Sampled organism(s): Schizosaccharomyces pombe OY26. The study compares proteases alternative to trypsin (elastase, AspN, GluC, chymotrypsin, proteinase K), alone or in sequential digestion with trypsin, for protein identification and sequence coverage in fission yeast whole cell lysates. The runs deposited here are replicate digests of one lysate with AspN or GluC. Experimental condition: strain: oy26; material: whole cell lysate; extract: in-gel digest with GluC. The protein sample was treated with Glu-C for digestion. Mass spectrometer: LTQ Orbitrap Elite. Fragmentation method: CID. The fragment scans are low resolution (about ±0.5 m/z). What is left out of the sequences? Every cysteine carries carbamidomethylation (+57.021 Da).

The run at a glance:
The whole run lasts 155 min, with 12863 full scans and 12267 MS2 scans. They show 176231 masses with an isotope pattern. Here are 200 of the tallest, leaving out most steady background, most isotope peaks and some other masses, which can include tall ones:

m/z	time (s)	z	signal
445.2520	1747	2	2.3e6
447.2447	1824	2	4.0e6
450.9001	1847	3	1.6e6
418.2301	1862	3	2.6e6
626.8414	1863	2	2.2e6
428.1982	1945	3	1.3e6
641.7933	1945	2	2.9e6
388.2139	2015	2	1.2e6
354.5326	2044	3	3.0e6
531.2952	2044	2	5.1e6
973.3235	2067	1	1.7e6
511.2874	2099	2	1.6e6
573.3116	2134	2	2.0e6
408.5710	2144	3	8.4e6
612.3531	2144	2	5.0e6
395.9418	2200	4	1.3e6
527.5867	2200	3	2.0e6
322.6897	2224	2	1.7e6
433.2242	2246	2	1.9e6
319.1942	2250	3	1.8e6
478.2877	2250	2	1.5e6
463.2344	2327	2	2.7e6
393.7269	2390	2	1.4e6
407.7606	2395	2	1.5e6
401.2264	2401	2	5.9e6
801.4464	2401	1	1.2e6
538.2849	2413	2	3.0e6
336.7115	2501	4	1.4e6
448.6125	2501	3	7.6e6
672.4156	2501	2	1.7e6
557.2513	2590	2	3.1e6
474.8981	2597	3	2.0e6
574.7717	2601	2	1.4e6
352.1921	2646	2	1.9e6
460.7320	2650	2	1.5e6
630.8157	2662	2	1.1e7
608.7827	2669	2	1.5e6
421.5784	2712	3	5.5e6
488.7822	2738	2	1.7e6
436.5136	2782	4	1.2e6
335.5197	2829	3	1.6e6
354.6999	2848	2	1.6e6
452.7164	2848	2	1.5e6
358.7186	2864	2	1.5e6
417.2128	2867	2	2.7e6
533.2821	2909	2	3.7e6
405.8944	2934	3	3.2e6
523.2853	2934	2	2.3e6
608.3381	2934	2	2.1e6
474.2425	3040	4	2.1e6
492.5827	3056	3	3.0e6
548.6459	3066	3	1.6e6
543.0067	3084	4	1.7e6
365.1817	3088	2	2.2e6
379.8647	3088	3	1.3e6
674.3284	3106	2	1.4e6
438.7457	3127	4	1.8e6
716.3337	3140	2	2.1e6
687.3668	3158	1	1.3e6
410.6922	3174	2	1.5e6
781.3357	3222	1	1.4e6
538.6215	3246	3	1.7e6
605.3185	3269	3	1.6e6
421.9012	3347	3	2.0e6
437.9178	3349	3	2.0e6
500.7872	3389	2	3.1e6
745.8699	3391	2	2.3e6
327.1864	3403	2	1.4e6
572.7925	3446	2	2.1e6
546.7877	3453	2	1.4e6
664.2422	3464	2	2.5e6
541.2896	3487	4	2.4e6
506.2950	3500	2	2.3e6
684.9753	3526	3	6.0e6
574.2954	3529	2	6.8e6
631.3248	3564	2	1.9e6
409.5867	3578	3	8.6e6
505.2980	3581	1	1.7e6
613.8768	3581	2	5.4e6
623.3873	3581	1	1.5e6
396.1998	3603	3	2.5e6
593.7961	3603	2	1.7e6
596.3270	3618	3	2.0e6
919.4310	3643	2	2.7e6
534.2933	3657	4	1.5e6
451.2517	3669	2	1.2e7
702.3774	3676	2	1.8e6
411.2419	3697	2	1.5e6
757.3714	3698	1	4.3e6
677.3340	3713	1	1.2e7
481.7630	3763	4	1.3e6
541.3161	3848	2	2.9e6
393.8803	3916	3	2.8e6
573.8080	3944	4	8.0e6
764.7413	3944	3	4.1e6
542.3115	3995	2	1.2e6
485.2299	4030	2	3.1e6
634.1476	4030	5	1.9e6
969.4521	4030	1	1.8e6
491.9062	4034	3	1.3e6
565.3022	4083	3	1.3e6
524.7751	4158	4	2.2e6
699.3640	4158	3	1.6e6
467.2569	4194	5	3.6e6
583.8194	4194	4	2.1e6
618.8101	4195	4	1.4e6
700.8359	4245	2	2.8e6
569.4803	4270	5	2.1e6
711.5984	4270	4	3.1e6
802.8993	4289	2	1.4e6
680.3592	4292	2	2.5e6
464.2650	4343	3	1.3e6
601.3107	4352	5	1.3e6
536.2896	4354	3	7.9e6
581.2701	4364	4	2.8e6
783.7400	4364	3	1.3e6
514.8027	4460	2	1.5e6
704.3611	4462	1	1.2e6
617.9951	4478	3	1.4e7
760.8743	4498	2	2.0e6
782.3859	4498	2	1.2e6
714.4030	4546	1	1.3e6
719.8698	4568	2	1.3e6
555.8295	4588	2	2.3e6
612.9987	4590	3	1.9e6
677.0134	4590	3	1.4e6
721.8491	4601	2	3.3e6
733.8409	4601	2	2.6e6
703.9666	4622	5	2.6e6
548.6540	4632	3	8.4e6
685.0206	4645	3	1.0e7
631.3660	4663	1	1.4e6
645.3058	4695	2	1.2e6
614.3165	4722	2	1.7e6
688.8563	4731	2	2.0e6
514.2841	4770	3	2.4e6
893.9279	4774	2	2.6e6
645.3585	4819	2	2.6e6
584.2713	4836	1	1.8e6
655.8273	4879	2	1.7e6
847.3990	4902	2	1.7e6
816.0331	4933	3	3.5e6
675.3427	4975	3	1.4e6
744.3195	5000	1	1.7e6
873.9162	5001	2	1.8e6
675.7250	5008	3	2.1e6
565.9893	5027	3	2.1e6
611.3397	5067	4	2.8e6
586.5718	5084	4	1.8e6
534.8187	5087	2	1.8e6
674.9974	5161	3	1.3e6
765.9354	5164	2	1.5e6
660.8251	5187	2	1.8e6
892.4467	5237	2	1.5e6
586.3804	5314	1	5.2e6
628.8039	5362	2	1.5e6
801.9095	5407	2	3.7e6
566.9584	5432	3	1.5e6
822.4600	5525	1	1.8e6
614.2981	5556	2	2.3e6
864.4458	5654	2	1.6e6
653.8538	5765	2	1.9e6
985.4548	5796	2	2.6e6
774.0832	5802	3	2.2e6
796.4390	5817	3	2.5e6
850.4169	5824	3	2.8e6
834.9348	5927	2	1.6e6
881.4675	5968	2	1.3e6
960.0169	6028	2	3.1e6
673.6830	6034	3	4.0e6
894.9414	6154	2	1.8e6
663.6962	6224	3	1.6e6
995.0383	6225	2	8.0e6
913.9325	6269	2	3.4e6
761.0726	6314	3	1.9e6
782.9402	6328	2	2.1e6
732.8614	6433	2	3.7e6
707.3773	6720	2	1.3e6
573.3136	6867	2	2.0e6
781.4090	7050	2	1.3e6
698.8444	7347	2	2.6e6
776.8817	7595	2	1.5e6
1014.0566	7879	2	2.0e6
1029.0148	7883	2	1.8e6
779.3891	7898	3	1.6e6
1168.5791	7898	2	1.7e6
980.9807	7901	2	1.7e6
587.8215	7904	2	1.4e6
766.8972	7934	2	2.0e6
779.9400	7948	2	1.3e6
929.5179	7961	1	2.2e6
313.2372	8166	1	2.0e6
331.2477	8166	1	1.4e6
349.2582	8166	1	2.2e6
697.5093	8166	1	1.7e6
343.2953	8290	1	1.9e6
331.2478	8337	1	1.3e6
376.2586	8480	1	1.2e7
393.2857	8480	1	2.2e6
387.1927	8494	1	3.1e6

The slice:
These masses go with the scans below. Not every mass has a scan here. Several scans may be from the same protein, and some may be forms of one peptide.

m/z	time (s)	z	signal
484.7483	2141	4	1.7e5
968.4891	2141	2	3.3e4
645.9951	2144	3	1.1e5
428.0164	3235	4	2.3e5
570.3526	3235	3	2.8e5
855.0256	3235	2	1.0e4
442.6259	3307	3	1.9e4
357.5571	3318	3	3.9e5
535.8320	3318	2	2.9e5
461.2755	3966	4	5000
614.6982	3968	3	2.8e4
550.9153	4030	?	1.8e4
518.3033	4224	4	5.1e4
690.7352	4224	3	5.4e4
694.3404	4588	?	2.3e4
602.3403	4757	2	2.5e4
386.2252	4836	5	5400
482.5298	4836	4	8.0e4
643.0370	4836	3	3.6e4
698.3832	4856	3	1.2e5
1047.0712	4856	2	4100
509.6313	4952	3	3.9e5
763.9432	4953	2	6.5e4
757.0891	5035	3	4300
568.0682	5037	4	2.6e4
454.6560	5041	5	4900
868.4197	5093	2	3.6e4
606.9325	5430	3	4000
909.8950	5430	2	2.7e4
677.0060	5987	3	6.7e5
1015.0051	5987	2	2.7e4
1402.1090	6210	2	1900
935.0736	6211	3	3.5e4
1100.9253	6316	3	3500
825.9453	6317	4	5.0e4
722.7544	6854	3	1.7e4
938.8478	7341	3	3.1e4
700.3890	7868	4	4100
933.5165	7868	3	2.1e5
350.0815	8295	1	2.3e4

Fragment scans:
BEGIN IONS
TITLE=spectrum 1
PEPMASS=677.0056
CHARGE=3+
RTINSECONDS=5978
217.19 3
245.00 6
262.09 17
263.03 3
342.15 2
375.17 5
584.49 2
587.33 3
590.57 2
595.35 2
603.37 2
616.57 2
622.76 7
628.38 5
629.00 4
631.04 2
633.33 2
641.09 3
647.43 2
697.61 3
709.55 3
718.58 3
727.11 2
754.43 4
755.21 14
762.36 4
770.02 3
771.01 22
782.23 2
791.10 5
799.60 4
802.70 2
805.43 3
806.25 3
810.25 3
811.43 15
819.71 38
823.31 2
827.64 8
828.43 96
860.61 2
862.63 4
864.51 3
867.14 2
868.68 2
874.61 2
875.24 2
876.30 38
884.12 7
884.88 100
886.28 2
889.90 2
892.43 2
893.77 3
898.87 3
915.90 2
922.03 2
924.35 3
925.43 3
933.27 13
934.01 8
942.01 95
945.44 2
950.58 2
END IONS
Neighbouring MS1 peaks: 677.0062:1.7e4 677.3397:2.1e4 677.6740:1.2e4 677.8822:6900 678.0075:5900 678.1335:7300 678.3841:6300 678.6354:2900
Candidate: FNIGYDIAKDRFVDLNE
Conf.: very strong, 99%
Close rivals: nothing close
From: Heat shock protein 60, mitochondrial (hsp60, Q09864)
Peak labels: {"y15++ or b15++": 884.88, "y2 or b2": 262.09, "b16-NH3++ or y16-NH3++": 933.27, "y14++ or b14++": 827.64, "y13++": 799.60, "b7-H2O": 805.43, "b7": 823.31, "b11++": 647.43, "y7": 892.43}

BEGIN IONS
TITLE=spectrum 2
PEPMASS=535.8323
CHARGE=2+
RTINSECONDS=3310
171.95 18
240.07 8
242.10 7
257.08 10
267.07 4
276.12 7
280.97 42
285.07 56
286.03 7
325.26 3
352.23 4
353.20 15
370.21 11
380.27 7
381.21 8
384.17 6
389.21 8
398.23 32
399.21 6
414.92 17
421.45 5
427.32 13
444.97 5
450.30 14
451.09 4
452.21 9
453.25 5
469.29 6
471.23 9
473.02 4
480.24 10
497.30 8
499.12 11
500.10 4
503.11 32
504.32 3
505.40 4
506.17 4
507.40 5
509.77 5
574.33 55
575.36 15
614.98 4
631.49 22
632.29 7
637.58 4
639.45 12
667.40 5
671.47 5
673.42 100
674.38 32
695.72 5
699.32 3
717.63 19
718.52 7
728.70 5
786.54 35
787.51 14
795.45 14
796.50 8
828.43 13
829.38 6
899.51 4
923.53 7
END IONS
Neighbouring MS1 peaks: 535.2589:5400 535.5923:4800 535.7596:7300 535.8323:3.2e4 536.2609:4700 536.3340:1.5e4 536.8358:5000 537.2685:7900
Candidate: GNLIVGKLKE
Conf.: very strong, 99%
Close rivals: nothing close
From: Heat shock protein 60, mitochondrial (hsp60, Q09864)
Peak labels: {"y6": 673.42, "b3": 285.07, "y5": 574.33, "y7": 786.54, "b4": 398.23, "y6 isotope": 674.38, "b2": 171.95, "y5 isotope": 575.36, "b8": 795.45, "y8++": 450.30, "y7 isotope": 787.51, "a4": 370.21, "b5-NH3": 480.24, "a3": 257.08, "b8 isotope": 796.50, "b4-NH3": 381.21, "y3": 389.21, "b5": 497.30, "y2": 276.12, "b4-H2O": 380.27, "b9": 923.53, "b4 isotope": 399.21, "a5": 469.29, "y9++": 507.40, "y8": 899.51, "b3-H2O": 267.07}

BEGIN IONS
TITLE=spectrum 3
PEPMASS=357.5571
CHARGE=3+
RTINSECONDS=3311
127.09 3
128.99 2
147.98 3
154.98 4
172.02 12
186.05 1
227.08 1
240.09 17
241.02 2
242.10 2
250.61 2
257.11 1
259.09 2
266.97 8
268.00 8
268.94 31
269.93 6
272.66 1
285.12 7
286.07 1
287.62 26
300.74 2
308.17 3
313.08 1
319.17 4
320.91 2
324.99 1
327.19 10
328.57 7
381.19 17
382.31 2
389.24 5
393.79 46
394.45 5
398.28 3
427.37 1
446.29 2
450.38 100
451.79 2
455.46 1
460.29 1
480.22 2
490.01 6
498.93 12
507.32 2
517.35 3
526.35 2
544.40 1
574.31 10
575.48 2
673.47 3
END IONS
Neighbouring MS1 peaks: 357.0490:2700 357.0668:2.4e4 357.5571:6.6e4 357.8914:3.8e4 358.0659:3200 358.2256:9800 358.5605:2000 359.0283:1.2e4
Same neutral mass as scan 2, at another charge and at about the same time. The peaks in common include that scan's b2, b3, y3, y5, y6 and y8++.
Candidate: GNLIVGKLKE
Conf.: very strong, 99%
Close rivals: nothing close
From: Heat shock protein 60, mitochondrial (hsp60, Q09864)
Peak labels: {"y8++": 450.38, "y7++": 393.79, "b6-H2O++": 268.94, "y5++": 287.62, "b5-H2O++": 240.09, "b4-NH3": 381.19, "b2": 172.02, "y5": 574.31, "b3": 285.12, "y3": 389.24, "b2-NH3": 154.98, "y6": 673.47, "y1": 147.98, "y4": 517.35, "b4-NH3 isotope": 382.31, "b5-NH3": 480.22, "y5 isotope": 575.48}

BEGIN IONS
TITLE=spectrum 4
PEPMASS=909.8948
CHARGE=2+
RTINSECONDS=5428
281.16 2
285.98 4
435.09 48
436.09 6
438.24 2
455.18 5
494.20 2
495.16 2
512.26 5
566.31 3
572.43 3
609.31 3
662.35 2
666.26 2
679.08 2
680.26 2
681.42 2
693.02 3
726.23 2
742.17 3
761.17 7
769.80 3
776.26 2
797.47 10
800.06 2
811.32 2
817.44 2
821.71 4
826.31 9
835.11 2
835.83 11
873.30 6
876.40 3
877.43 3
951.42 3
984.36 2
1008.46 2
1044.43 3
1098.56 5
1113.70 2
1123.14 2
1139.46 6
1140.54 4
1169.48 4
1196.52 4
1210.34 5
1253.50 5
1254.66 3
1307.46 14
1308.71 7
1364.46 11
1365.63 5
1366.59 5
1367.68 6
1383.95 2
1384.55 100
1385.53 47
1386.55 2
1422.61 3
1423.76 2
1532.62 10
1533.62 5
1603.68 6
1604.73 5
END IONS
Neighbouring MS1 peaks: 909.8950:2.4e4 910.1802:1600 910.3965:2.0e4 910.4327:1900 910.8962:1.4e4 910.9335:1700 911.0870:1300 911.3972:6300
Candidate: SKAPAGPPGMGGMGGMPGMM
Conf.: very strong, 99%
Close rivals: nothing close
From: Heat shock protein 60, mitochondrial (hsp60, Q09864)
Peak labels: {"b16": 1384.55, "y4": 435.09, "b16 isotope": 1385.53, "y14": 1307.46, "b19++": 835.83, "y15": 1364.46, "y17": 1532.62, "b19-H2O++": 826.31, "y18": 1603.68, "b13": 1139.46, "y4 isotope": 436.09, "y17 isotope": 1533.62, "b16-H2O": 1366.59, "y13": 1210.34, "y18 isotope": 1604.73, "b15": 1253.50, "b5": 455.18, "y15 isotope": 1365.63, "b6": 512.26, "b13 isotope": 1140.54, "b14": 1196.52, "b10-H2O": 876.40, "b15 isotope": 1254.66, "b7": 609.31, "b11": 951.42, "b6-H2O": 494.20, "y2": 281.16, "b12": 1008.46, "y8": 811.32, "b5-NH3": 438.24}

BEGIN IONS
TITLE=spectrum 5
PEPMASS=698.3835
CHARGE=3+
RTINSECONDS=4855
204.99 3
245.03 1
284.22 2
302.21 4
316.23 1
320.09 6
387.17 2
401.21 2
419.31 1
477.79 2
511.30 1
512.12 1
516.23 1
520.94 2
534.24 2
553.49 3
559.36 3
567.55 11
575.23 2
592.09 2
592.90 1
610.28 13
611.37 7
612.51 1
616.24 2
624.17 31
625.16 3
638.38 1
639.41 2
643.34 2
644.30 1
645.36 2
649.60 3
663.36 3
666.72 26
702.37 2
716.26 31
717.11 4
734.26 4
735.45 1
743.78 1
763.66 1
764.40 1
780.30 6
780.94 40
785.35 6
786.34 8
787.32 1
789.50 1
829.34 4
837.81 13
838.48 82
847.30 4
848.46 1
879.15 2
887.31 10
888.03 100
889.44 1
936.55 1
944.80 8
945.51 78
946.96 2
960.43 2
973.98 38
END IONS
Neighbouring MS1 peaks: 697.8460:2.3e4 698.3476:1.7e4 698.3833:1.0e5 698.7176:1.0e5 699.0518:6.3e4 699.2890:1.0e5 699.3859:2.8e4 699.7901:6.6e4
Candidate: LAAQQRRPLVIIAEDVDGE
Conf.: very strong, 99%
Close rivals: nothing close
From: Heat shock protein 60, mitochondrial (hsp60, Q09864)
Peak labels: {"b15++": 838.48, "b17++": 945.51, "b14++": 780.94, "b18++": 973.98, "b11++": 624.17, "b13++": 716.26, "b10++": 567.55, "b16++": 887.31, "y3": 320.09, "y7": 734.26, "y8": 847.30, "y3-H2O": 302.21, "y2": 204.99, "y6": 663.36, "y7 isotope": 735.45, "y8 isotope": 848.46}

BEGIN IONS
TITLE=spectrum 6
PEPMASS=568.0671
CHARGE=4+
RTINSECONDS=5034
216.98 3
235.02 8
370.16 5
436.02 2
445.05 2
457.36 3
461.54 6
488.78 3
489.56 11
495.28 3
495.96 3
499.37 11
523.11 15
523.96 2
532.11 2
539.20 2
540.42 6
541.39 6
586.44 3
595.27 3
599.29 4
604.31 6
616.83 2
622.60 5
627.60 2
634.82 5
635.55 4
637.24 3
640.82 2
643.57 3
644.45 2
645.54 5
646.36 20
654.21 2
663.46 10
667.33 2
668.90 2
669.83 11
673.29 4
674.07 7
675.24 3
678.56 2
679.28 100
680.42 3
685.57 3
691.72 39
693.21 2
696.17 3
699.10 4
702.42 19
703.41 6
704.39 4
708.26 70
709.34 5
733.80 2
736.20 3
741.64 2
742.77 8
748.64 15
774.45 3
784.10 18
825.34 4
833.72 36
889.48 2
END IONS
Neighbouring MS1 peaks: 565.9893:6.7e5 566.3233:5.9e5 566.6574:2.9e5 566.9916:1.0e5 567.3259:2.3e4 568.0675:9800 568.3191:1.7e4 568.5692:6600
Candidate: VNEKKDRIVDALNAVKAAVSE
Conf.: very strong, 99%
Close rivals: nothing close
From: Heat shock protein 60, mitochondrial (hsp60, Q09864)
Peak labels: {"b19+++": 679.28, "b20+++": 708.26, "b12++": 691.72, "b15++": 833.72, "b18+++": 646.36, "b14++": 784.10, "b13++": 748.64, "b14+++": 523.11, "b13+++": 499.37, "y2": 235.02, "y6": 604.31, "y8": 774.45}

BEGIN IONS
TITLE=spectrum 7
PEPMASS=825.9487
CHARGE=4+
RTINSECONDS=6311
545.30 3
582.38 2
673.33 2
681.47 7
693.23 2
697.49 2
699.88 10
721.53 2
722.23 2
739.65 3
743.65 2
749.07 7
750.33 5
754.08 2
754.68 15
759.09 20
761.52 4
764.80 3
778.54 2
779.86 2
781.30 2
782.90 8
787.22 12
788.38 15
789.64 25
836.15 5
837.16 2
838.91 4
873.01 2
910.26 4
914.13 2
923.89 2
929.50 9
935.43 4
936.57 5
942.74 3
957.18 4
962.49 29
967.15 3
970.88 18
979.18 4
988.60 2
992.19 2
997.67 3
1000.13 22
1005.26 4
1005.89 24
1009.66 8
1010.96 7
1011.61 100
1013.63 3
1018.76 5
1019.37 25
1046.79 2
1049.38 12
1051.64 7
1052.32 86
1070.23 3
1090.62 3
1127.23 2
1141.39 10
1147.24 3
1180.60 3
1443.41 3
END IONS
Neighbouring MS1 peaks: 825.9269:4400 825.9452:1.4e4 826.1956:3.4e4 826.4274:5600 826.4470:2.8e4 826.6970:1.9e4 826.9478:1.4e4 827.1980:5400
Candidate: GVLPGAGTSFVKASLRLGDIPTNNFDQKLGVE
Conf.: very strong, 99%
Close rivals: nothing close
From: Heat shock protein 60, mitochondrial (hsp60, Q09864)
Peak labels: {"y29+++": 1011.61, "b31+++": 1052.32, "b21++": 1019.37, "b24+++": 789.64, "b29+++": 1000.13, "b20++": 970.88, "y7": 788.38, "y9": 1049.38, "y8": 935.43, "y5": 545.30, "y6": 673.33}

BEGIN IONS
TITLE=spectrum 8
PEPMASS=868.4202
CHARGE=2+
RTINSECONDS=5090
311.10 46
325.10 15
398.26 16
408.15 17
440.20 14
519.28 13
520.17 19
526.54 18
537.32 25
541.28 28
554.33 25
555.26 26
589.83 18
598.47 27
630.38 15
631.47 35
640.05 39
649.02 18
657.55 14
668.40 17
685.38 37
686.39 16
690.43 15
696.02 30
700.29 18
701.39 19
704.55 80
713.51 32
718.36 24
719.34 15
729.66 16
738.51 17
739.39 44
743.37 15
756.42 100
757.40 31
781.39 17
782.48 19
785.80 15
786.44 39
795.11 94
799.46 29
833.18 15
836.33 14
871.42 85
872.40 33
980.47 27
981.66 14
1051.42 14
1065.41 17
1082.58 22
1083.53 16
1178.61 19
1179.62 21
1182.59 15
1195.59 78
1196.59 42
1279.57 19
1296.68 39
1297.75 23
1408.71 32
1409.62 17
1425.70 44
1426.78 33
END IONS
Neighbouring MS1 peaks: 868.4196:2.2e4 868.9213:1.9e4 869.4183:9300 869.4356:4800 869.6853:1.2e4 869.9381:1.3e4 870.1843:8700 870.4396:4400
Candidate: QIRGVMADPNLTEYE
Conf.: very strong, 99%
Close rivals: nothing close
From: Heat shock protein 60, mitochondrial (hsp60, Q09864)
Peak labels: {"b7": 756.42, "b14++": 795.11, "b8": 871.42, "b11": 1195.59, "y2": 311.10, "b13": 1425.70, "b11 isotope": 1196.59, "b12": 1296.68, "b6": 685.38, "b13 isotope": 1426.78, "b8 isotope": 872.40, "b13++": 713.51, "b13-NH3": 1408.71, "b7 isotope": 757.40, "y4": 541.28, "b11++": 598.47, "y8": 980.47, "b5": 554.33, "b5-NH3": 537.32, "b12 isotope": 1297.75, "b10": 1082.58, "b11-NH3": 1178.61, "b12-NH3": 1279.57, "b12++": 649.02, "b10-NH3": 1065.41, "b6-NH3": 668.40, "b13-NH3 isotope": 1409.62, "b6 isotope": 686.39, "b3": 398.26, "b10 isotope": 1083.53, "y10": 1182.59, "y3": 440.20, "y8 isotope": 981.66, "y9": 1051.42}

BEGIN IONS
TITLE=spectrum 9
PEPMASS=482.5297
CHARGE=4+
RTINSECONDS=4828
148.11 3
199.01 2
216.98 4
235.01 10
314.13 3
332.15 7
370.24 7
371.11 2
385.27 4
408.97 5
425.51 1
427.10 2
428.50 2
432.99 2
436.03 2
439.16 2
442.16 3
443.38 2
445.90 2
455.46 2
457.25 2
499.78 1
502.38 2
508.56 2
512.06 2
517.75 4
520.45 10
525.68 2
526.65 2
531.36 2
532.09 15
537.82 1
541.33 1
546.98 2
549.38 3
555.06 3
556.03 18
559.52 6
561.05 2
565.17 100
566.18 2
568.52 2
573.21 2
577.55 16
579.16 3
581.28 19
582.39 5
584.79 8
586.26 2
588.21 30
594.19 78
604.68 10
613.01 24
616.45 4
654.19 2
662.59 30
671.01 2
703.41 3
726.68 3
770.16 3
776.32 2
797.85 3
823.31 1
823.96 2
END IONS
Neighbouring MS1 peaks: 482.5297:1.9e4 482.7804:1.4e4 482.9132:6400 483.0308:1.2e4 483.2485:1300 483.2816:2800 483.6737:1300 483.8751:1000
Compared with scan 6, this peptide measures about 342.15 Da lighter. Shared peaks include that scan's y2. Shifted by that mass, divided by the ion's charge: that scan's b12++ to 520.45 (b9++ here), b13++ to 577.55 (b10++ here), b14++ to 613.01 (b11++ here), b15++ to 662.59 (b12++ here), b18+++ to 532.09 (b15+++ here).
Candidate: KKDRIVDALNAVKAAVSE
Conf.: very strong, 99%
Close rivals: nothing close
From: Heat shock protein 60, mitochondrial (hsp60, Q09864)
Peak labels: {"b16+++": 565.17, "y12++ or b17+++": 594.19, "b12++": 662.59, "b17-H2O+++": 588.21, "b11++": 613.01, "b10++": 577.55, "b15+++": 532.09, "y2": 235.01, "b9++": 520.45, "b11-NH3++ or y6": 604.68, "b13++": 726.68, "y1": 148.11, "y7": 703.41}

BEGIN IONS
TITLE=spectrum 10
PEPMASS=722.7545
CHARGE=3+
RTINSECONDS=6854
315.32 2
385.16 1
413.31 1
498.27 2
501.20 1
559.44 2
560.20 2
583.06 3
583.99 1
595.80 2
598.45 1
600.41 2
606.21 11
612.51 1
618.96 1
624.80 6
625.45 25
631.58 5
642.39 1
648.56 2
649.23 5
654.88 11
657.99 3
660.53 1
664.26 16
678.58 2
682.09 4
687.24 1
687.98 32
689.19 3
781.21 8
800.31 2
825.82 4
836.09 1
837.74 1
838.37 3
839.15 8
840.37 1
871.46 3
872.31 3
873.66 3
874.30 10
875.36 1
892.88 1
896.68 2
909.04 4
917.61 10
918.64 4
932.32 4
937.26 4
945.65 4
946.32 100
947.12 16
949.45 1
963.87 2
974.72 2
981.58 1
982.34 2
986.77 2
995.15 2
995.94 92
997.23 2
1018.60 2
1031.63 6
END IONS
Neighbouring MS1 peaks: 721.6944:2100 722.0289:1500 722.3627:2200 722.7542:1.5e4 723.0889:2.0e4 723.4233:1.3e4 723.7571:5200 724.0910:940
Candidate: IGVLDPLKVVRTGLVDASGVAS
Conf.: very strong, 99%
Close rivals: nothing close
From: Heat shock protein 60, mitochondrial (hsp60, Q09864)
Peak labels: {"b19++": 946.32, "b20++": 995.94, "b21+++": 687.98, "b20+++": 664.26, "y7": 606.21, "b18++ or b9-H2O": 917.61, "b17++": 874.30, "b15++": 781.21}

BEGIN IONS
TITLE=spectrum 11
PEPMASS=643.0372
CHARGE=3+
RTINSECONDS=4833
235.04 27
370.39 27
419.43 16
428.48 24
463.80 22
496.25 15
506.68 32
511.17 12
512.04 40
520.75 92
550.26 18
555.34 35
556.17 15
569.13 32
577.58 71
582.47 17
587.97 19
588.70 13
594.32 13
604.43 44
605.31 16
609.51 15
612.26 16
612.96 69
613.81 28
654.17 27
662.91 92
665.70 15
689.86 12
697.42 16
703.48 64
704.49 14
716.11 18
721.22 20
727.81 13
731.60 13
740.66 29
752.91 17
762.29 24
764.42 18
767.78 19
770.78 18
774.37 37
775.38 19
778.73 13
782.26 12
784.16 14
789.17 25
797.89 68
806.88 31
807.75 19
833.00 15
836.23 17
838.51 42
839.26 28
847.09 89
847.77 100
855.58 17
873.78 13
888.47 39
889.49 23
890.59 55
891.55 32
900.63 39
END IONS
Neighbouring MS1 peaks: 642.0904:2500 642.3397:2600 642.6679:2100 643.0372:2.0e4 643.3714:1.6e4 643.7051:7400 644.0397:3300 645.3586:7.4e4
Same neutral mass as scan 9, in a different charge state and at about the same time. Shared peaks include scan 9's b9++, b10++, b11++, y2 and y7.
Candidate: KKDRIVDALNAVKAAVSE
Conf.: very strong, 99%
Close rivals: nothing close
From: Heat shock protein 60, mitochondrial (hsp60, Q09864)
Peak labels: {"b9++": 520.75, "b16++": 847.09, "b10++": 577.58, "b11++": 612.96, "b15++": 797.89, "y7": 703.48, "b17++": 890.59, "y6": 604.43, "y9": 888.47, "y8": 774.37, "b6": 740.66, "y2": 235.04, "b7++": 428.48, "b14++": 762.29, "y9 isotope": 889.49, "b8++": 463.80, "y8 isotope": 775.38, "b7": 855.58, "y16++": 836.23, "y6 isotope": 605.31, "y7 isotope": 704.49, "y15++": 778.73, "y12++ or b17+++": 594.32}

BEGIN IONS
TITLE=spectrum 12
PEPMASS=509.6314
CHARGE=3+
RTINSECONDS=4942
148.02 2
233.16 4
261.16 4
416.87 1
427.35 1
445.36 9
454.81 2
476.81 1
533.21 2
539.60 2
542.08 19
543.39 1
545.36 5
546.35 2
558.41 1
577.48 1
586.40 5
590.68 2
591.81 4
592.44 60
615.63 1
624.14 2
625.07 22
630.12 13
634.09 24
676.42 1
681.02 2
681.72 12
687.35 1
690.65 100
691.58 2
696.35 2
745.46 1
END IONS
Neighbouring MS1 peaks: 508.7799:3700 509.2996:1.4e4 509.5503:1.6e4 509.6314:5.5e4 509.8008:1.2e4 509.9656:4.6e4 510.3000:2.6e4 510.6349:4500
Candidate: KKVSAVQDILPSLE
Conf.: strong, 90%
Close rivals: nothing close
From: Heat shock protein 60, mitochondrial (hsp60, Q09864)
Peak labels: {"b13++": 690.65, "b12++": 634.09, "b12-H2O++": 625.07, "b10++": 542.08, "b13-H2O++": 681.72, "y4": 445.36, "y2": 261.16}

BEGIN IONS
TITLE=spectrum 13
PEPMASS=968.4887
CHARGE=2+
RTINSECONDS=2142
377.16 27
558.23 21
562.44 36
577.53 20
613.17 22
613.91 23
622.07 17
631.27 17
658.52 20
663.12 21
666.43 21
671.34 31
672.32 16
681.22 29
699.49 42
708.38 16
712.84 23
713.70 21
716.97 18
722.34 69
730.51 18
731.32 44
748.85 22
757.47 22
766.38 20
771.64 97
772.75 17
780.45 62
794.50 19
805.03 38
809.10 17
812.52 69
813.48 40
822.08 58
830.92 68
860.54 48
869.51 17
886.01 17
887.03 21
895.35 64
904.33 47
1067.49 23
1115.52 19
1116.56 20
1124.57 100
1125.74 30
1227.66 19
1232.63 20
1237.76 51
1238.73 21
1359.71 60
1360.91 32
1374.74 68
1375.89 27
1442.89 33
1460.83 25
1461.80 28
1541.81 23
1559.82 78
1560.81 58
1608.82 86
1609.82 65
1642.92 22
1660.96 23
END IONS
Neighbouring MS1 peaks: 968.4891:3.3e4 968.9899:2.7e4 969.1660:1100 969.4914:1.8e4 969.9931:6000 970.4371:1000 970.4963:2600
Candidate: KAQPHHLGSCGSVTVTKE
Conf.: very strong, 99%
Close rivals: nothing close
From: Heat shock protein 60, mitochondrial (hsp60, Q09864)
Peak labels: {"y11": 1124.57, "y15": 1608.82, "b15": 1559.82, "b7": 812.52, "y13": 1374.74, "y15 isotope": 1609.82, "b15++": 780.45, "b13": 1359.71, "b15 isotope": 1560.81, "y12": 1237.76, "b6": 699.49, "b7 isotope": 813.48, "y15++": 805.03, "b5": 562.44, "b13 isotope": 1360.91, "y11 isotope": 1125.74, "b14 isotope": 1461.80, "y3": 377.16, "y13 isotope": 1375.89, "b14": 1460.83, "b15-H2O": 1541.81, "b16": 1660.96, "y10": 1067.49, "b16-H2O": 1642.92, "y12 isotope": 1238.73, "b10": 1116.56, "y6-H2O": 658.52, "a12": 1232.63, "y5": 577.53, "b7-H2O": 794.50, "b8": 869.51}

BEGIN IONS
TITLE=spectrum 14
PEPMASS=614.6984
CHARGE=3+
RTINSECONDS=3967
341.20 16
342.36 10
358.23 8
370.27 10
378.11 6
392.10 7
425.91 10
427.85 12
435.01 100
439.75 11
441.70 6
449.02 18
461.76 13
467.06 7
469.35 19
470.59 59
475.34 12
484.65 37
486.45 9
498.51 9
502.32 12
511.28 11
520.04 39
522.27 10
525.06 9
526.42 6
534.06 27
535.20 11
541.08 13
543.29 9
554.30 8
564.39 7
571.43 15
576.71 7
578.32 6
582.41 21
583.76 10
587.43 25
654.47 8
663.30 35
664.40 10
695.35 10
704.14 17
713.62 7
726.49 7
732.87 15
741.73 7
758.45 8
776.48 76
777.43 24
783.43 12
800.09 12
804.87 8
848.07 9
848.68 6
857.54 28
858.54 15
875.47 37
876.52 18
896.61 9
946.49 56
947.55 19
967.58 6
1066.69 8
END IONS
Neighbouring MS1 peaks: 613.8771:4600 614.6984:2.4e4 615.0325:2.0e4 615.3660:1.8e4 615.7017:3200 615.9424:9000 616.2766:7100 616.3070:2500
Candidate: RLAKLSGGIAVIKVGGSSE
Conf.: very strong, 99%
Close rivals: nothing close
From: Heat shock protein 60, mitochondrial (hsp60, Q09864)
Peak labels: {"y8": 776.48, "y10": 946.49, "y9": 875.47, "b10++": 484.65, "y7": 663.30, "b11++": 534.06, "y13++": 587.43, "y8 isotope": 777.43, "b5": 582.41, "b4": 469.35, "y10 isotope": 947.55, "y9 isotope": 876.52, "b9++": 449.02, "b14++": 704.14, "b3": 341.20, "b10-H2O++": 475.34, "b8": 783.43, "y6": 535.20, "b9-H2O++": 439.75, "y7 isotope": 664.40, "b9": 896.61, "b18++": 848.07, "b11-H2O++ or y17+++": 525.06, "y8-H2O": 758.45, "b13++": 654.47, "b11": 1066.69, "b5-H2O": 564.39, "b7": 726.49, "y13-H2O++": 578.32, "b10": 967.58}

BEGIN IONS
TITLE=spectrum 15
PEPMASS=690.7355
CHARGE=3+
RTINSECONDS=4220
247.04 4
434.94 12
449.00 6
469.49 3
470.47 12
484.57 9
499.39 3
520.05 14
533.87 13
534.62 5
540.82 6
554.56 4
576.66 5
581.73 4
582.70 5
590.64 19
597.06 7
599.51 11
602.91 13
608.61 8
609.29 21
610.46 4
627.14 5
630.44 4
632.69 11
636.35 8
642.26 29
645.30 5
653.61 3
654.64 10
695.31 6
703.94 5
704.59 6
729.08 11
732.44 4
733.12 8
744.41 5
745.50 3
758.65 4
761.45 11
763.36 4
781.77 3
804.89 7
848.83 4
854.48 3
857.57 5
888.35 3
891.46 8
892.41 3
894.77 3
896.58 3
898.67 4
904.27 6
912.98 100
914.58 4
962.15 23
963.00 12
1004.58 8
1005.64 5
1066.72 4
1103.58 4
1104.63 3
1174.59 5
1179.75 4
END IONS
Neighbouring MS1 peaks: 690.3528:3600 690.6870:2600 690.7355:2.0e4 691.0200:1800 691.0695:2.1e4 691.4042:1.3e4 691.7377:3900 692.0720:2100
Compared with scan 14, the neutral mass is about 228.11 Da heavier. Shared peaks include scan 14's b4, b9, b10++, b11, b11++, b13++ and b14++. Moved by the same mass, divided by the ion's charge: scan 14's b18++ to 962.15 (b20++ here), y6 to 763.36 (y8 here), y7 to 891.46 (y9 here), y8 to 1004.58 (y10 here), y9 to 1103.58 (y11 here).
Candidate: RLAKLSGGIAVIKVGGSSEVE
Conf.: very strong, 99%
Close rivals: nothing close
From: Heat shock protein 60, mitochondrial (hsp60, Q09864)
Peak labels: {"b19++": 912.98, "b20++": 962.15, "b12++": 590.64, "b11++": 533.87, "b16++": 761.45, "b13++": 654.64, "b10++": 484.57, "y10": 1004.58, "y9": 891.46, "y12": 1174.59, "b14++": 703.94, "y10 isotope": 1005.64, "b15++": 732.44, "y8": 763.36, "y11": 1103.58, "b11": 1066.72, "y2": 247.04, "b12": 1179.75, "y9 isotope": 892.41, "b9": 896.58, "y11 isotope": 1104.63, "b4": 469.49}

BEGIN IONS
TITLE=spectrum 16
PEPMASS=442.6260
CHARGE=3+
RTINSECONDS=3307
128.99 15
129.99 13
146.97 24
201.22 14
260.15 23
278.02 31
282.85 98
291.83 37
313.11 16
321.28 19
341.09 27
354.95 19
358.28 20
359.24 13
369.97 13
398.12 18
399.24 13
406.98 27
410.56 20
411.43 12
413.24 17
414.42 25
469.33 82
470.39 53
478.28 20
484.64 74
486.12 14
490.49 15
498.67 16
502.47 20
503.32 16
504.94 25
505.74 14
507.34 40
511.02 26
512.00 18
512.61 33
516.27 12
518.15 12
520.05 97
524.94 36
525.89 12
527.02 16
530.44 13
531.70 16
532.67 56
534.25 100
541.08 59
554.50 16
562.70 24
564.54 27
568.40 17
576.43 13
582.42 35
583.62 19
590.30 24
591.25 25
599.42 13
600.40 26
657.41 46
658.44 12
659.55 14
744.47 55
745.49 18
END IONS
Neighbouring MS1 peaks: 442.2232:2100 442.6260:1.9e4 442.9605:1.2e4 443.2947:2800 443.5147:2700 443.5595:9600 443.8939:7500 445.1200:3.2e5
Relative to scan 14, this peptide measures about 516.22 Da lighter. Shared peaks include scan 14's b4, b5, b10++ and b11++. Moved by the same mass, divided by the ion's charge: scan 14's b18++ to 590.30 (b12++ here), y7 to 146.97 (y1 here), y8 to 260.15 (y2 here), y9 to 359.24 (y3 here).
Candidate: RLAKLSGGIAVIK
Conf.: very strong, 99%
Close rivals: nothing close
From: Heat shock protein 60, mitochondrial (hsp60, Q09864)
Peak labels: {"b11++": 534.25, "b4": 469.33, "b10++": 484.64, "y8": 744.47, "y7": 657.41, "b5++": 291.83, "b11-H2O++": 524.94, "b5": 582.42, "y6": 600.40, "b12++": 590.30, "y1": 146.97, "y2": 260.15, "y8 isotope": 745.49, "y4-NH3": 413.24, "y3": 359.24, "y7 isotope": 658.44}

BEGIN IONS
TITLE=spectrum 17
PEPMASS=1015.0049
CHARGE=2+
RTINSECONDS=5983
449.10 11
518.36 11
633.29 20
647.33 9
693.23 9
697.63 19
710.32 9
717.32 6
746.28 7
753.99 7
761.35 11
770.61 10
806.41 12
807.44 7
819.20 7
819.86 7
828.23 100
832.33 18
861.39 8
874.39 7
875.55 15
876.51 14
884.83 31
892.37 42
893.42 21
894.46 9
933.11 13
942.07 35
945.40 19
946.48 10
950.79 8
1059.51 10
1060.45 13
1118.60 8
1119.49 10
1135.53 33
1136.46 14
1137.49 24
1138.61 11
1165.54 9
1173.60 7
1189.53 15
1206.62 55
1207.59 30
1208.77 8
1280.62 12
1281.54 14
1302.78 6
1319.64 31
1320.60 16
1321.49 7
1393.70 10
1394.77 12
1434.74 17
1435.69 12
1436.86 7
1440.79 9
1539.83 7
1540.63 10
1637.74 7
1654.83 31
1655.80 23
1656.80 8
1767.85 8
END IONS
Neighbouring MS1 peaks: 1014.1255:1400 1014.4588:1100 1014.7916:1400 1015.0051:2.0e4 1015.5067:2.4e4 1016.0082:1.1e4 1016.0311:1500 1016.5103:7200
Candidate: FNIGYDIAKDRFVDLNE
Conf.: very strong, 99%
Close rivals: nothing close
From: Heat shock protein 60, mitochondrial (hsp60, Q09864)
Peak labels: {"y14++ or b14++": 828.23, "y10": 1206.62, "y7": 892.37, "y9": 1135.53, "y14": 1654.83, "y15++ or b15++": 884.83, "y11": 1319.64, "y10 isotope": 1207.59, "b10": 1137.49, "y14 isotope": 1655.80, "y7 isotope": 893.42, "y12": 1434.74, "y11 isotope": 1320.60, "y10-NH3": 1189.53, "y9 isotope": 1136.46, "y12 isotope": 1435.69, "b7-NH3": 806.41, "b10 isotope": 1138.61, "b13++": 770.61, "b10-H2O": 1119.49, "b11++": 647.33, "b6": 710.32, "b8": 894.46, "b12": 1440.79, "b6-NH3": 693.23, "y9-NH3": 1118.60, "b13": 1539.83, "b7-NH3 isotope": 807.44, "y7-H2O": 874.39, "y11-NH3": 1302.78}

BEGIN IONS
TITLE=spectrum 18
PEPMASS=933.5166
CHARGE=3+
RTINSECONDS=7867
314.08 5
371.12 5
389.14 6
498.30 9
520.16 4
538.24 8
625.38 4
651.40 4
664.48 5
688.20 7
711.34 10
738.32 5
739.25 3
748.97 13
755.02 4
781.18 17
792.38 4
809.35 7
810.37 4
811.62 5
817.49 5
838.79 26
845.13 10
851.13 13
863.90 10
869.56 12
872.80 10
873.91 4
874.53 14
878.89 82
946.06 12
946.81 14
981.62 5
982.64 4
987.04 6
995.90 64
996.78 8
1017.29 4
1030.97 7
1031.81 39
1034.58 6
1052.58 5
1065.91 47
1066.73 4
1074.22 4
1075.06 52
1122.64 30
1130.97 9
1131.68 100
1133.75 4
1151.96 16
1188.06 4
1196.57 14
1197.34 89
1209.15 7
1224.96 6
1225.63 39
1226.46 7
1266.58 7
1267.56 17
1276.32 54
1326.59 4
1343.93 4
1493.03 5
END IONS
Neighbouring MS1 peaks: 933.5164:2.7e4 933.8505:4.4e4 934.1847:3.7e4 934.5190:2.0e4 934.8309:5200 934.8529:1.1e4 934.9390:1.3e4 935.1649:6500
Against scan 10, this peptide measures about 632.29 Da heavier. The peaks in common include scan 10's b15++, b19++ and b20++.
Candidate: IGVLDPLKVVRTGLVDASGVASLMGTTE
Conf.: very strong, 99%
Close rivals: nothing close
From: Heat shock protein 60, mitochondrial (hsp60, Q09864)
Peak labels: {"b20++": 995.90, "b22++": 1075.06, "b22-H2O++": 1065.91, "b25++": 1225.63, "b23-NH3++ or b23-H2O++": 1122.64, "b16++": 838.79, "b15++": 781.18, "b26-NH3++": 1267.56, "b24++": 1196.57, "b26+++": 851.13, "b19++": 946.06, "b23++": 1130.97, "b5": 498.30, "y5": 538.24, "y8": 809.35, "y4-H2O": 389.14, "y7": 738.32, "y11": 1052.58, "y6": 651.40, "b27++": 1326.59, "y5-H2O": 520.16, "y8 isotope": 810.37}

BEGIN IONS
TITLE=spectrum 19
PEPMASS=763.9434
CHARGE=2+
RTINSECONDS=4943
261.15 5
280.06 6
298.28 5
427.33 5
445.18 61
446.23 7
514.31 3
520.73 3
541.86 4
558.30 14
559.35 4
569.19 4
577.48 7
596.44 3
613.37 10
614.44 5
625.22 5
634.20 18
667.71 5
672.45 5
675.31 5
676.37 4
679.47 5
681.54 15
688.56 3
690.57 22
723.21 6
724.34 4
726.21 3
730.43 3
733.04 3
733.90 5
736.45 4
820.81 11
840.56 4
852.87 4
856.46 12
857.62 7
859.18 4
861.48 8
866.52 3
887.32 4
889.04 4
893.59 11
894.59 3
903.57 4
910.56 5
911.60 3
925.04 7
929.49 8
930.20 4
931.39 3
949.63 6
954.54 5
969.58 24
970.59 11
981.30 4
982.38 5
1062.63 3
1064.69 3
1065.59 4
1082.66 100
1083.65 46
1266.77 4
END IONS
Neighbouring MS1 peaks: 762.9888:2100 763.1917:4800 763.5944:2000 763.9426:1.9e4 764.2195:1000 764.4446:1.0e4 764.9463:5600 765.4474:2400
Same neutral mass as scan 12, in a different charge state and at about the same time. Shared peaks include scan 12's b12++, b13++, y2 and y4.
Candidate: KKVSAVQDILPSLE
Conf.: very strong, 99%
Close rivals: nothing close
From: Heat shock protein 60, mitochondrial (hsp60, Q09864)
Peak labels: {"b10": 1082.66, "y4": 445.18, "b10 isotope": 1083.65, "b9": 969.58, "b13++": 690.57, "b12++": 634.20, "b13-H2O++": 681.54, "y5": 558.30, "b8": 856.46, "b9 isotope": 970.59, "b6": 613.37, "b8 isotope": 857.62, "y4 isotope": 446.23, "b6 isotope": 614.44, "y2": 261.15, "y5 isotope": 559.35, "b10-NH3": 1065.59, "b12": 1266.77, "b6-NH3": 596.44, "b10-H2O": 1064.69, "b5": 514.31}

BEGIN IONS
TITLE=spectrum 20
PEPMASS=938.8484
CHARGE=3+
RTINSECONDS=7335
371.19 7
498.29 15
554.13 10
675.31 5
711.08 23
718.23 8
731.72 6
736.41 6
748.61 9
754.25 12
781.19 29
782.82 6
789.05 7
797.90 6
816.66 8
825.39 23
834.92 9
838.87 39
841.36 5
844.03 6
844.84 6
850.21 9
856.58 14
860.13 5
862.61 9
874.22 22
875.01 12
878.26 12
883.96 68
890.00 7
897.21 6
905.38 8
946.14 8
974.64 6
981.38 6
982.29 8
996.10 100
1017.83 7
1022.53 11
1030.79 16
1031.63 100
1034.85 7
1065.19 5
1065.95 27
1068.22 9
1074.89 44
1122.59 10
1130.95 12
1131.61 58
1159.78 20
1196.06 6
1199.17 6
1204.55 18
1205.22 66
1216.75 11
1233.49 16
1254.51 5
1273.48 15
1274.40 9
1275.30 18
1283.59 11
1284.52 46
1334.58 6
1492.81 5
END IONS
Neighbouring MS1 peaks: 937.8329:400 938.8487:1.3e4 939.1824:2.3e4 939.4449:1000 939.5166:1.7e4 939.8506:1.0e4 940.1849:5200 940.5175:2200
Relative to scan 18, the neutral mass is about 16.00 Da heavier. Recurring here: that scan's b5, b15++, b16++, b19++ and b22++. Moved by the same mass, divided by the ion's charge: scan 18's b24++ to 1204.55, b25++ to 1233.49, b27++ to 1334.58, y5 to 554.13, y7 to 754.25.
Candidate: IGVLDPLKVVRTGLVDASGVASLM(ox)GTTE
Conf.: very strong, 99%
Close rivals: nothing close
From: Heat shock protein 60, mitochondrial (hsp60, Q09864)
Peak labels: {"b23++": 1131.61, "b22++": 1074.89, "b16++": 838.87, "b15++": 781.19, "y8": 825.39, "b17++": 874.22, "b24++": 1204.55, "b25++": 1233.49, "y25++": 1273.48, "b5": 498.29, "y7": 754.25, "b26++": 1283.59, "y24++": 1216.75, "y5": 554.13, "b19++": 946.14, "b10": 1034.85, "b27+++": 890.00, "b27++": 1334.58, "b14++": 731.72, "y7-H2O": 736.41, "y10": 981.38, "y13": 1254.51}

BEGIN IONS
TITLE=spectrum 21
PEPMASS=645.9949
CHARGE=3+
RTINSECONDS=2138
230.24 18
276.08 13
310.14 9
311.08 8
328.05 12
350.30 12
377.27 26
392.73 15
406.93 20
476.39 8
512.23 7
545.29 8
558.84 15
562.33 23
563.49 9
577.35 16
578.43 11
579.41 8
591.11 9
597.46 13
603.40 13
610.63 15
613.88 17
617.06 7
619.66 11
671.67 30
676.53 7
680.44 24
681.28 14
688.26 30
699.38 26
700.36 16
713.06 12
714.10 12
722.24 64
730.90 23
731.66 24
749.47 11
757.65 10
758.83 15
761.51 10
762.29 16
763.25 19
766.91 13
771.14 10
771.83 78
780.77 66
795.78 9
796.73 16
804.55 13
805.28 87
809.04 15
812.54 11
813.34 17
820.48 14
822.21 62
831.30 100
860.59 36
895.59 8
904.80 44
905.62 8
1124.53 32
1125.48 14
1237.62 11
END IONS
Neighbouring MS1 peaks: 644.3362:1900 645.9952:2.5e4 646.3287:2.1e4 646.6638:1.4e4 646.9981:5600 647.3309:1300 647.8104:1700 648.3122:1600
The same neutral mass as scan 13, at another charge and at about the same time. Recurring here: scan 13's b6, b7, b15++, y3, y5, y11, y12 and y15++.
Candidate: KAQPHHLGSCGSVTVTKE
Conf.: very strong, 99%
Close rivals: nothing close
From: Heat shock protein 60, mitochondrial (hsp60, Q09864)
Peak labels: {"b16++": 831.30, "y15++": 805.28, "b15++": 780.77, "b16-H2O++": 822.21, "y17++": 904.80, "y11": 1124.53, "y13++": 688.26, "y3": 377.27, "b6": 699.38, "b13++": 680.44, "b5": 562.33, "b14++": 730.90, "b7++": 406.93, "y5": 577.35, "b10++": 558.84, "y11 isotope": 1125.48, "y8": 820.48, "y2": 276.08, "b6++": 350.30, "b7": 812.54, "y12": 1237.62, "y12++": 619.66, "b3-H2O": 310.14, "b5 isotope": 563.49, "b5-NH3": 545.29, "y4": 476.39, "y6": 676.53}

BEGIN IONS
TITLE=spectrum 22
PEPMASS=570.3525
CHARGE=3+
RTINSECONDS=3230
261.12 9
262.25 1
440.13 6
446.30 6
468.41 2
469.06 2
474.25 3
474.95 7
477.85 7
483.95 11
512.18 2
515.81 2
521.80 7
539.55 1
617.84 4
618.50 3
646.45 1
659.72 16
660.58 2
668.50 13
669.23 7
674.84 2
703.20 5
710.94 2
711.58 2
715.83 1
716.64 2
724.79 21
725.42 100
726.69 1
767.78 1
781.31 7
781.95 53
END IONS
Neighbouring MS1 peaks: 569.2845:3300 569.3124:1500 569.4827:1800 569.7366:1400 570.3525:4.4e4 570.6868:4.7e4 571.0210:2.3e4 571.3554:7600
Candidate: IVRKAITRPAQTILE
Conf.: strong, 90%
Close rivals: nothing close
From: Heat shock protein 60, mitochondrial (hsp60, Q09864)
Peak labels: {"b13++": 725.42, "b14++": 781.95, "b12-H2O++": 659.72, "b12++": 668.50, "b13+++": 483.95, "y2": 261.12, "b11++": 617.84}

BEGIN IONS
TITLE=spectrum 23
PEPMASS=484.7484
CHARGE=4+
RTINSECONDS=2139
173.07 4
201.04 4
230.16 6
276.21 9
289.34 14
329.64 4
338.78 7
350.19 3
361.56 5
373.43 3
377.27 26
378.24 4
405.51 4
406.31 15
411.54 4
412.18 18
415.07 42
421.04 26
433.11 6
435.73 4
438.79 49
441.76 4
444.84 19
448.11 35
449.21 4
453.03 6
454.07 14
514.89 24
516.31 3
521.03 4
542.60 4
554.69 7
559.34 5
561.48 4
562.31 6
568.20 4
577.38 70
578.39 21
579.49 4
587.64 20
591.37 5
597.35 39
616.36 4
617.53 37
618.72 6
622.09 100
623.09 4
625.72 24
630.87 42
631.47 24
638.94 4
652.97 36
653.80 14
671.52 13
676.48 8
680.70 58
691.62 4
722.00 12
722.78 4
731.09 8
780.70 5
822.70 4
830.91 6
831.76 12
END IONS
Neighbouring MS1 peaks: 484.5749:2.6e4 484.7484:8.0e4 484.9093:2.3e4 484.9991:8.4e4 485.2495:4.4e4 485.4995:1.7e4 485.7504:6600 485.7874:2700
The same neutral mass as scan 21, at another charge and at about the same time. Shared peaks include scan 21's b5, b13++, b14++, b16++, y2, y3, y5 and y6.
Candidate: KAQPHHLGSCGSVTVTKE
Conf.: very strong, 99%
Close rivals: nothing close
From: Heat shock protein 60, mitochondrial (hsp60, Q09864)
Peak labels: {"y5": 577.38, "b13++": 680.70, "b12++": 630.87, "y3": 377.27, "b12+++": 421.04, "y5 isotope": 578.39, "b11++": 587.64, "b13+++": 454.07, "y5++": 289.34, "b14-H2O++": 722.00, "y2": 276.21, "y6": 676.48, "b14++": 731.09, "b5": 562.31, "b16++": 830.91, "y3 isotope": 378.24}

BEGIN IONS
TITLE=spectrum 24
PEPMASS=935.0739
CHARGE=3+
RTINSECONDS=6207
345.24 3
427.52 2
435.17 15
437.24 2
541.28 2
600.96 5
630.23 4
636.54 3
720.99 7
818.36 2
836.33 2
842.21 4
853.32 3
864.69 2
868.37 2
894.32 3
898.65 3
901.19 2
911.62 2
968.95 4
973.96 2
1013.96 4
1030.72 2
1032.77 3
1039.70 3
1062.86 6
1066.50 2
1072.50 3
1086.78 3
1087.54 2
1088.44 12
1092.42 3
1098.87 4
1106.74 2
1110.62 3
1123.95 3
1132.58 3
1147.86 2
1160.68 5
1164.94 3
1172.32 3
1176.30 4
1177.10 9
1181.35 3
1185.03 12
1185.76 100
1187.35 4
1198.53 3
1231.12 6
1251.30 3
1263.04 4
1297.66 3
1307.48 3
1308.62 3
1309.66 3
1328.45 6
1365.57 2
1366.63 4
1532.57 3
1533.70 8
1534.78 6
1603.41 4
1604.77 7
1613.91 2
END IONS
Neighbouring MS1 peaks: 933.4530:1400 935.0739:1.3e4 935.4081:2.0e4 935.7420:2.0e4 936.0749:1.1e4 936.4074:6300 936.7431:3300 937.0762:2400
Compared with scan 4, the neutral mass is about 984.42 Da heavier. The peaks in common include that scan's y4, y14 and y17.
Candidate: CAIVDAPEESKAPAGPPGMGGMGGMPGMM
Conf.: strong, 90%
Close rivals: nothing close
From: Heat shock protein 60, mitochondrial (hsp60, Q09864)
Peak labels: {"y4": 435.17, "b25++": 1185.03, "b6": 630.23, "y14": 1307.48, "y14 isotope": 1308.62, "b3": 345.24, "b10": 1072.50, "y17": 1532.57, "b5-H2O": 541.28, "y9": 868.37}

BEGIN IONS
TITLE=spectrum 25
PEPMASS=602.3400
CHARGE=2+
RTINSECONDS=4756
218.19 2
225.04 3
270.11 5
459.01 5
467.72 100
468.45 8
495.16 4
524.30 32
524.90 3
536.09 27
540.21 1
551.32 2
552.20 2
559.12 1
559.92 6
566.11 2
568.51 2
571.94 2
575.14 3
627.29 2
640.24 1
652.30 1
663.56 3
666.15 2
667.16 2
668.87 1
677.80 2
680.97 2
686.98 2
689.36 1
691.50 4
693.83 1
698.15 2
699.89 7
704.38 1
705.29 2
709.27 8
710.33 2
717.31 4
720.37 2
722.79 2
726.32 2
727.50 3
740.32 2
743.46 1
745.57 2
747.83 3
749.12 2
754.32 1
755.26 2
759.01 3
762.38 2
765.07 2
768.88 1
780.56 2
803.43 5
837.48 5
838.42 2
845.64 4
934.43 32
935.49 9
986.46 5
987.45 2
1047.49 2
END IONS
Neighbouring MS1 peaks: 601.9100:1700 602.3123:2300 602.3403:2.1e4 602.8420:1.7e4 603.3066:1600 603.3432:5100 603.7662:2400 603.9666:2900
Candidate: GVLPGAGTSFVKA
Conf.: very strong, 99%
Close rivals: nothing close
From: Heat shock protein 60, mitochondrial (hsp60, Q09864)
Peak labels: {"y10++": 467.72, "y10": 934.43, "y11++": 524.30, "y10 isotope": 935.49, "y7": 709.27, "b11": 986.46, "b3": 270.11, "y9": 837.48, "b6": 495.16, "y2": 218.19, "y9 isotope": 838.42, "y7 isotope": 710.33, "b11 isotope": 987.45}

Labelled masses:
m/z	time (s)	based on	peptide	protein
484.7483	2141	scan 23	KAQPHHLGSCGSVTVTKE	hsp60
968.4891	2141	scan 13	KAQPHHLGSCGSVTVTKE	hsp60
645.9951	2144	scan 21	KAQPHHLGSCGSVTVTKE	hsp60
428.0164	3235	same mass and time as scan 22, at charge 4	IVRKAITRPAQTILE	hsp60
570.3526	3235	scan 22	IVRKAITRPAQTILE	hsp60
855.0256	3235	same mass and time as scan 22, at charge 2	IVRKAITRPAQTILE	hsp60
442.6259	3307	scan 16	RLAKLSGGIAVIK	hsp60
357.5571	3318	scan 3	GNLIVGKLKE	hsp60
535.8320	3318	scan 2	GNLIVGKLKE	hsp60
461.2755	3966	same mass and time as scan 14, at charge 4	RLAKLSGGIAVIKVGGSSE	hsp60
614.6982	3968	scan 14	RLAKLSGGIAVIKVGGSSE	hsp60
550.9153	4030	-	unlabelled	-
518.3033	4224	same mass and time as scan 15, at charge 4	RLAKLSGGIAVIKVGGSSEVE	hsp60
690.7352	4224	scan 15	RLAKLSGGIAVIKVGGSSEVE	hsp60
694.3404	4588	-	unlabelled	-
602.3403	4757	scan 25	GVLPGAGTSFVKA	hsp60
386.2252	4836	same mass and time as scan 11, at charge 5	KKDRIVDALNAVKAAVSE	hsp60
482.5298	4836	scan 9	KKDRIVDALNAVKAAVSE	hsp60
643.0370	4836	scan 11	KKDRIVDALNAVKAAVSE	hsp60
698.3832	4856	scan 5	LAAQQRRPLVIIAEDVDGE	hsp60
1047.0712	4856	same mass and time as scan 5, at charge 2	LAAQQRRPLVIIAEDVDGE	hsp60
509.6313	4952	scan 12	KKVSAVQDILPSLE	hsp60
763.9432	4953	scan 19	KKVSAVQDILPSLE	hsp60
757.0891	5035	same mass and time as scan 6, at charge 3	VNEKKDRIVDALNAVKAAVSE	hsp60
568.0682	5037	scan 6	VNEKKDRIVDALNAVKAAVSE	hsp60
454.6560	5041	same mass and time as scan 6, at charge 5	VNEKKDRIVDALNAVKAAVSE	hsp60
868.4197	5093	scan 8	QIRGVMADPNLTEYE	hsp60
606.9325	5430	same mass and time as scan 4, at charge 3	SKAPAGPPGMGGMGGMPGMM	hsp60
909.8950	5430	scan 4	SKAPAGPPGMGGMGGMPGMM	hsp60
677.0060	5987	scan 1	FNIGYDIAKDRFVDLNE	hsp60
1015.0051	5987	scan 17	FNIGYDIAKDRFVDLNE	hsp60
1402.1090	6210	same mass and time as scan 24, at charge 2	CAIVDAPEESKAPAGPPGMGGMGGMPGMM	hsp60
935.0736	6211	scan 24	CAIVDAPEESKAPAGPPGMGGMGGMPGMM	hsp60
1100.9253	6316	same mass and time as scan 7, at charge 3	GVLPGAGTSFVKASLRLGDIPTNNFDQKLGVE	hsp60
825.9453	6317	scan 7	GVLPGAGTSFVKASLRLGDIPTNNFDQKLGVE	hsp60
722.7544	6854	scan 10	IGVLDPLKVVRTGLVDASGVAS	hsp60
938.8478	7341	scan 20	IGVLDPLKVVRTGLVDASGVASLM(ox)GTTE	hsp60
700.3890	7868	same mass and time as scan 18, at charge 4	IGVLDPLKVVRTGLVDASGVASLMGTTE	hsp60
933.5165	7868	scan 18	IGVLDPLKVVRTGLVDASGVASLMGTTE	hsp60
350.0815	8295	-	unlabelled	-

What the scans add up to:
- Scans 1, 2, 3, 4, 5, 6, 7, 8, 9, 10, 11, 12, 13, 14, 15, 16, 17, 18, 19, 20, 21, 22, 23, 24 and 25: 18 peptides of Heat shock protein 60, mitochondrial (hsp60, Q09864). These scans cover residues 256-288, 342-359, 379-393, 400-488, 494-503 and 509-582 of its 582 residues.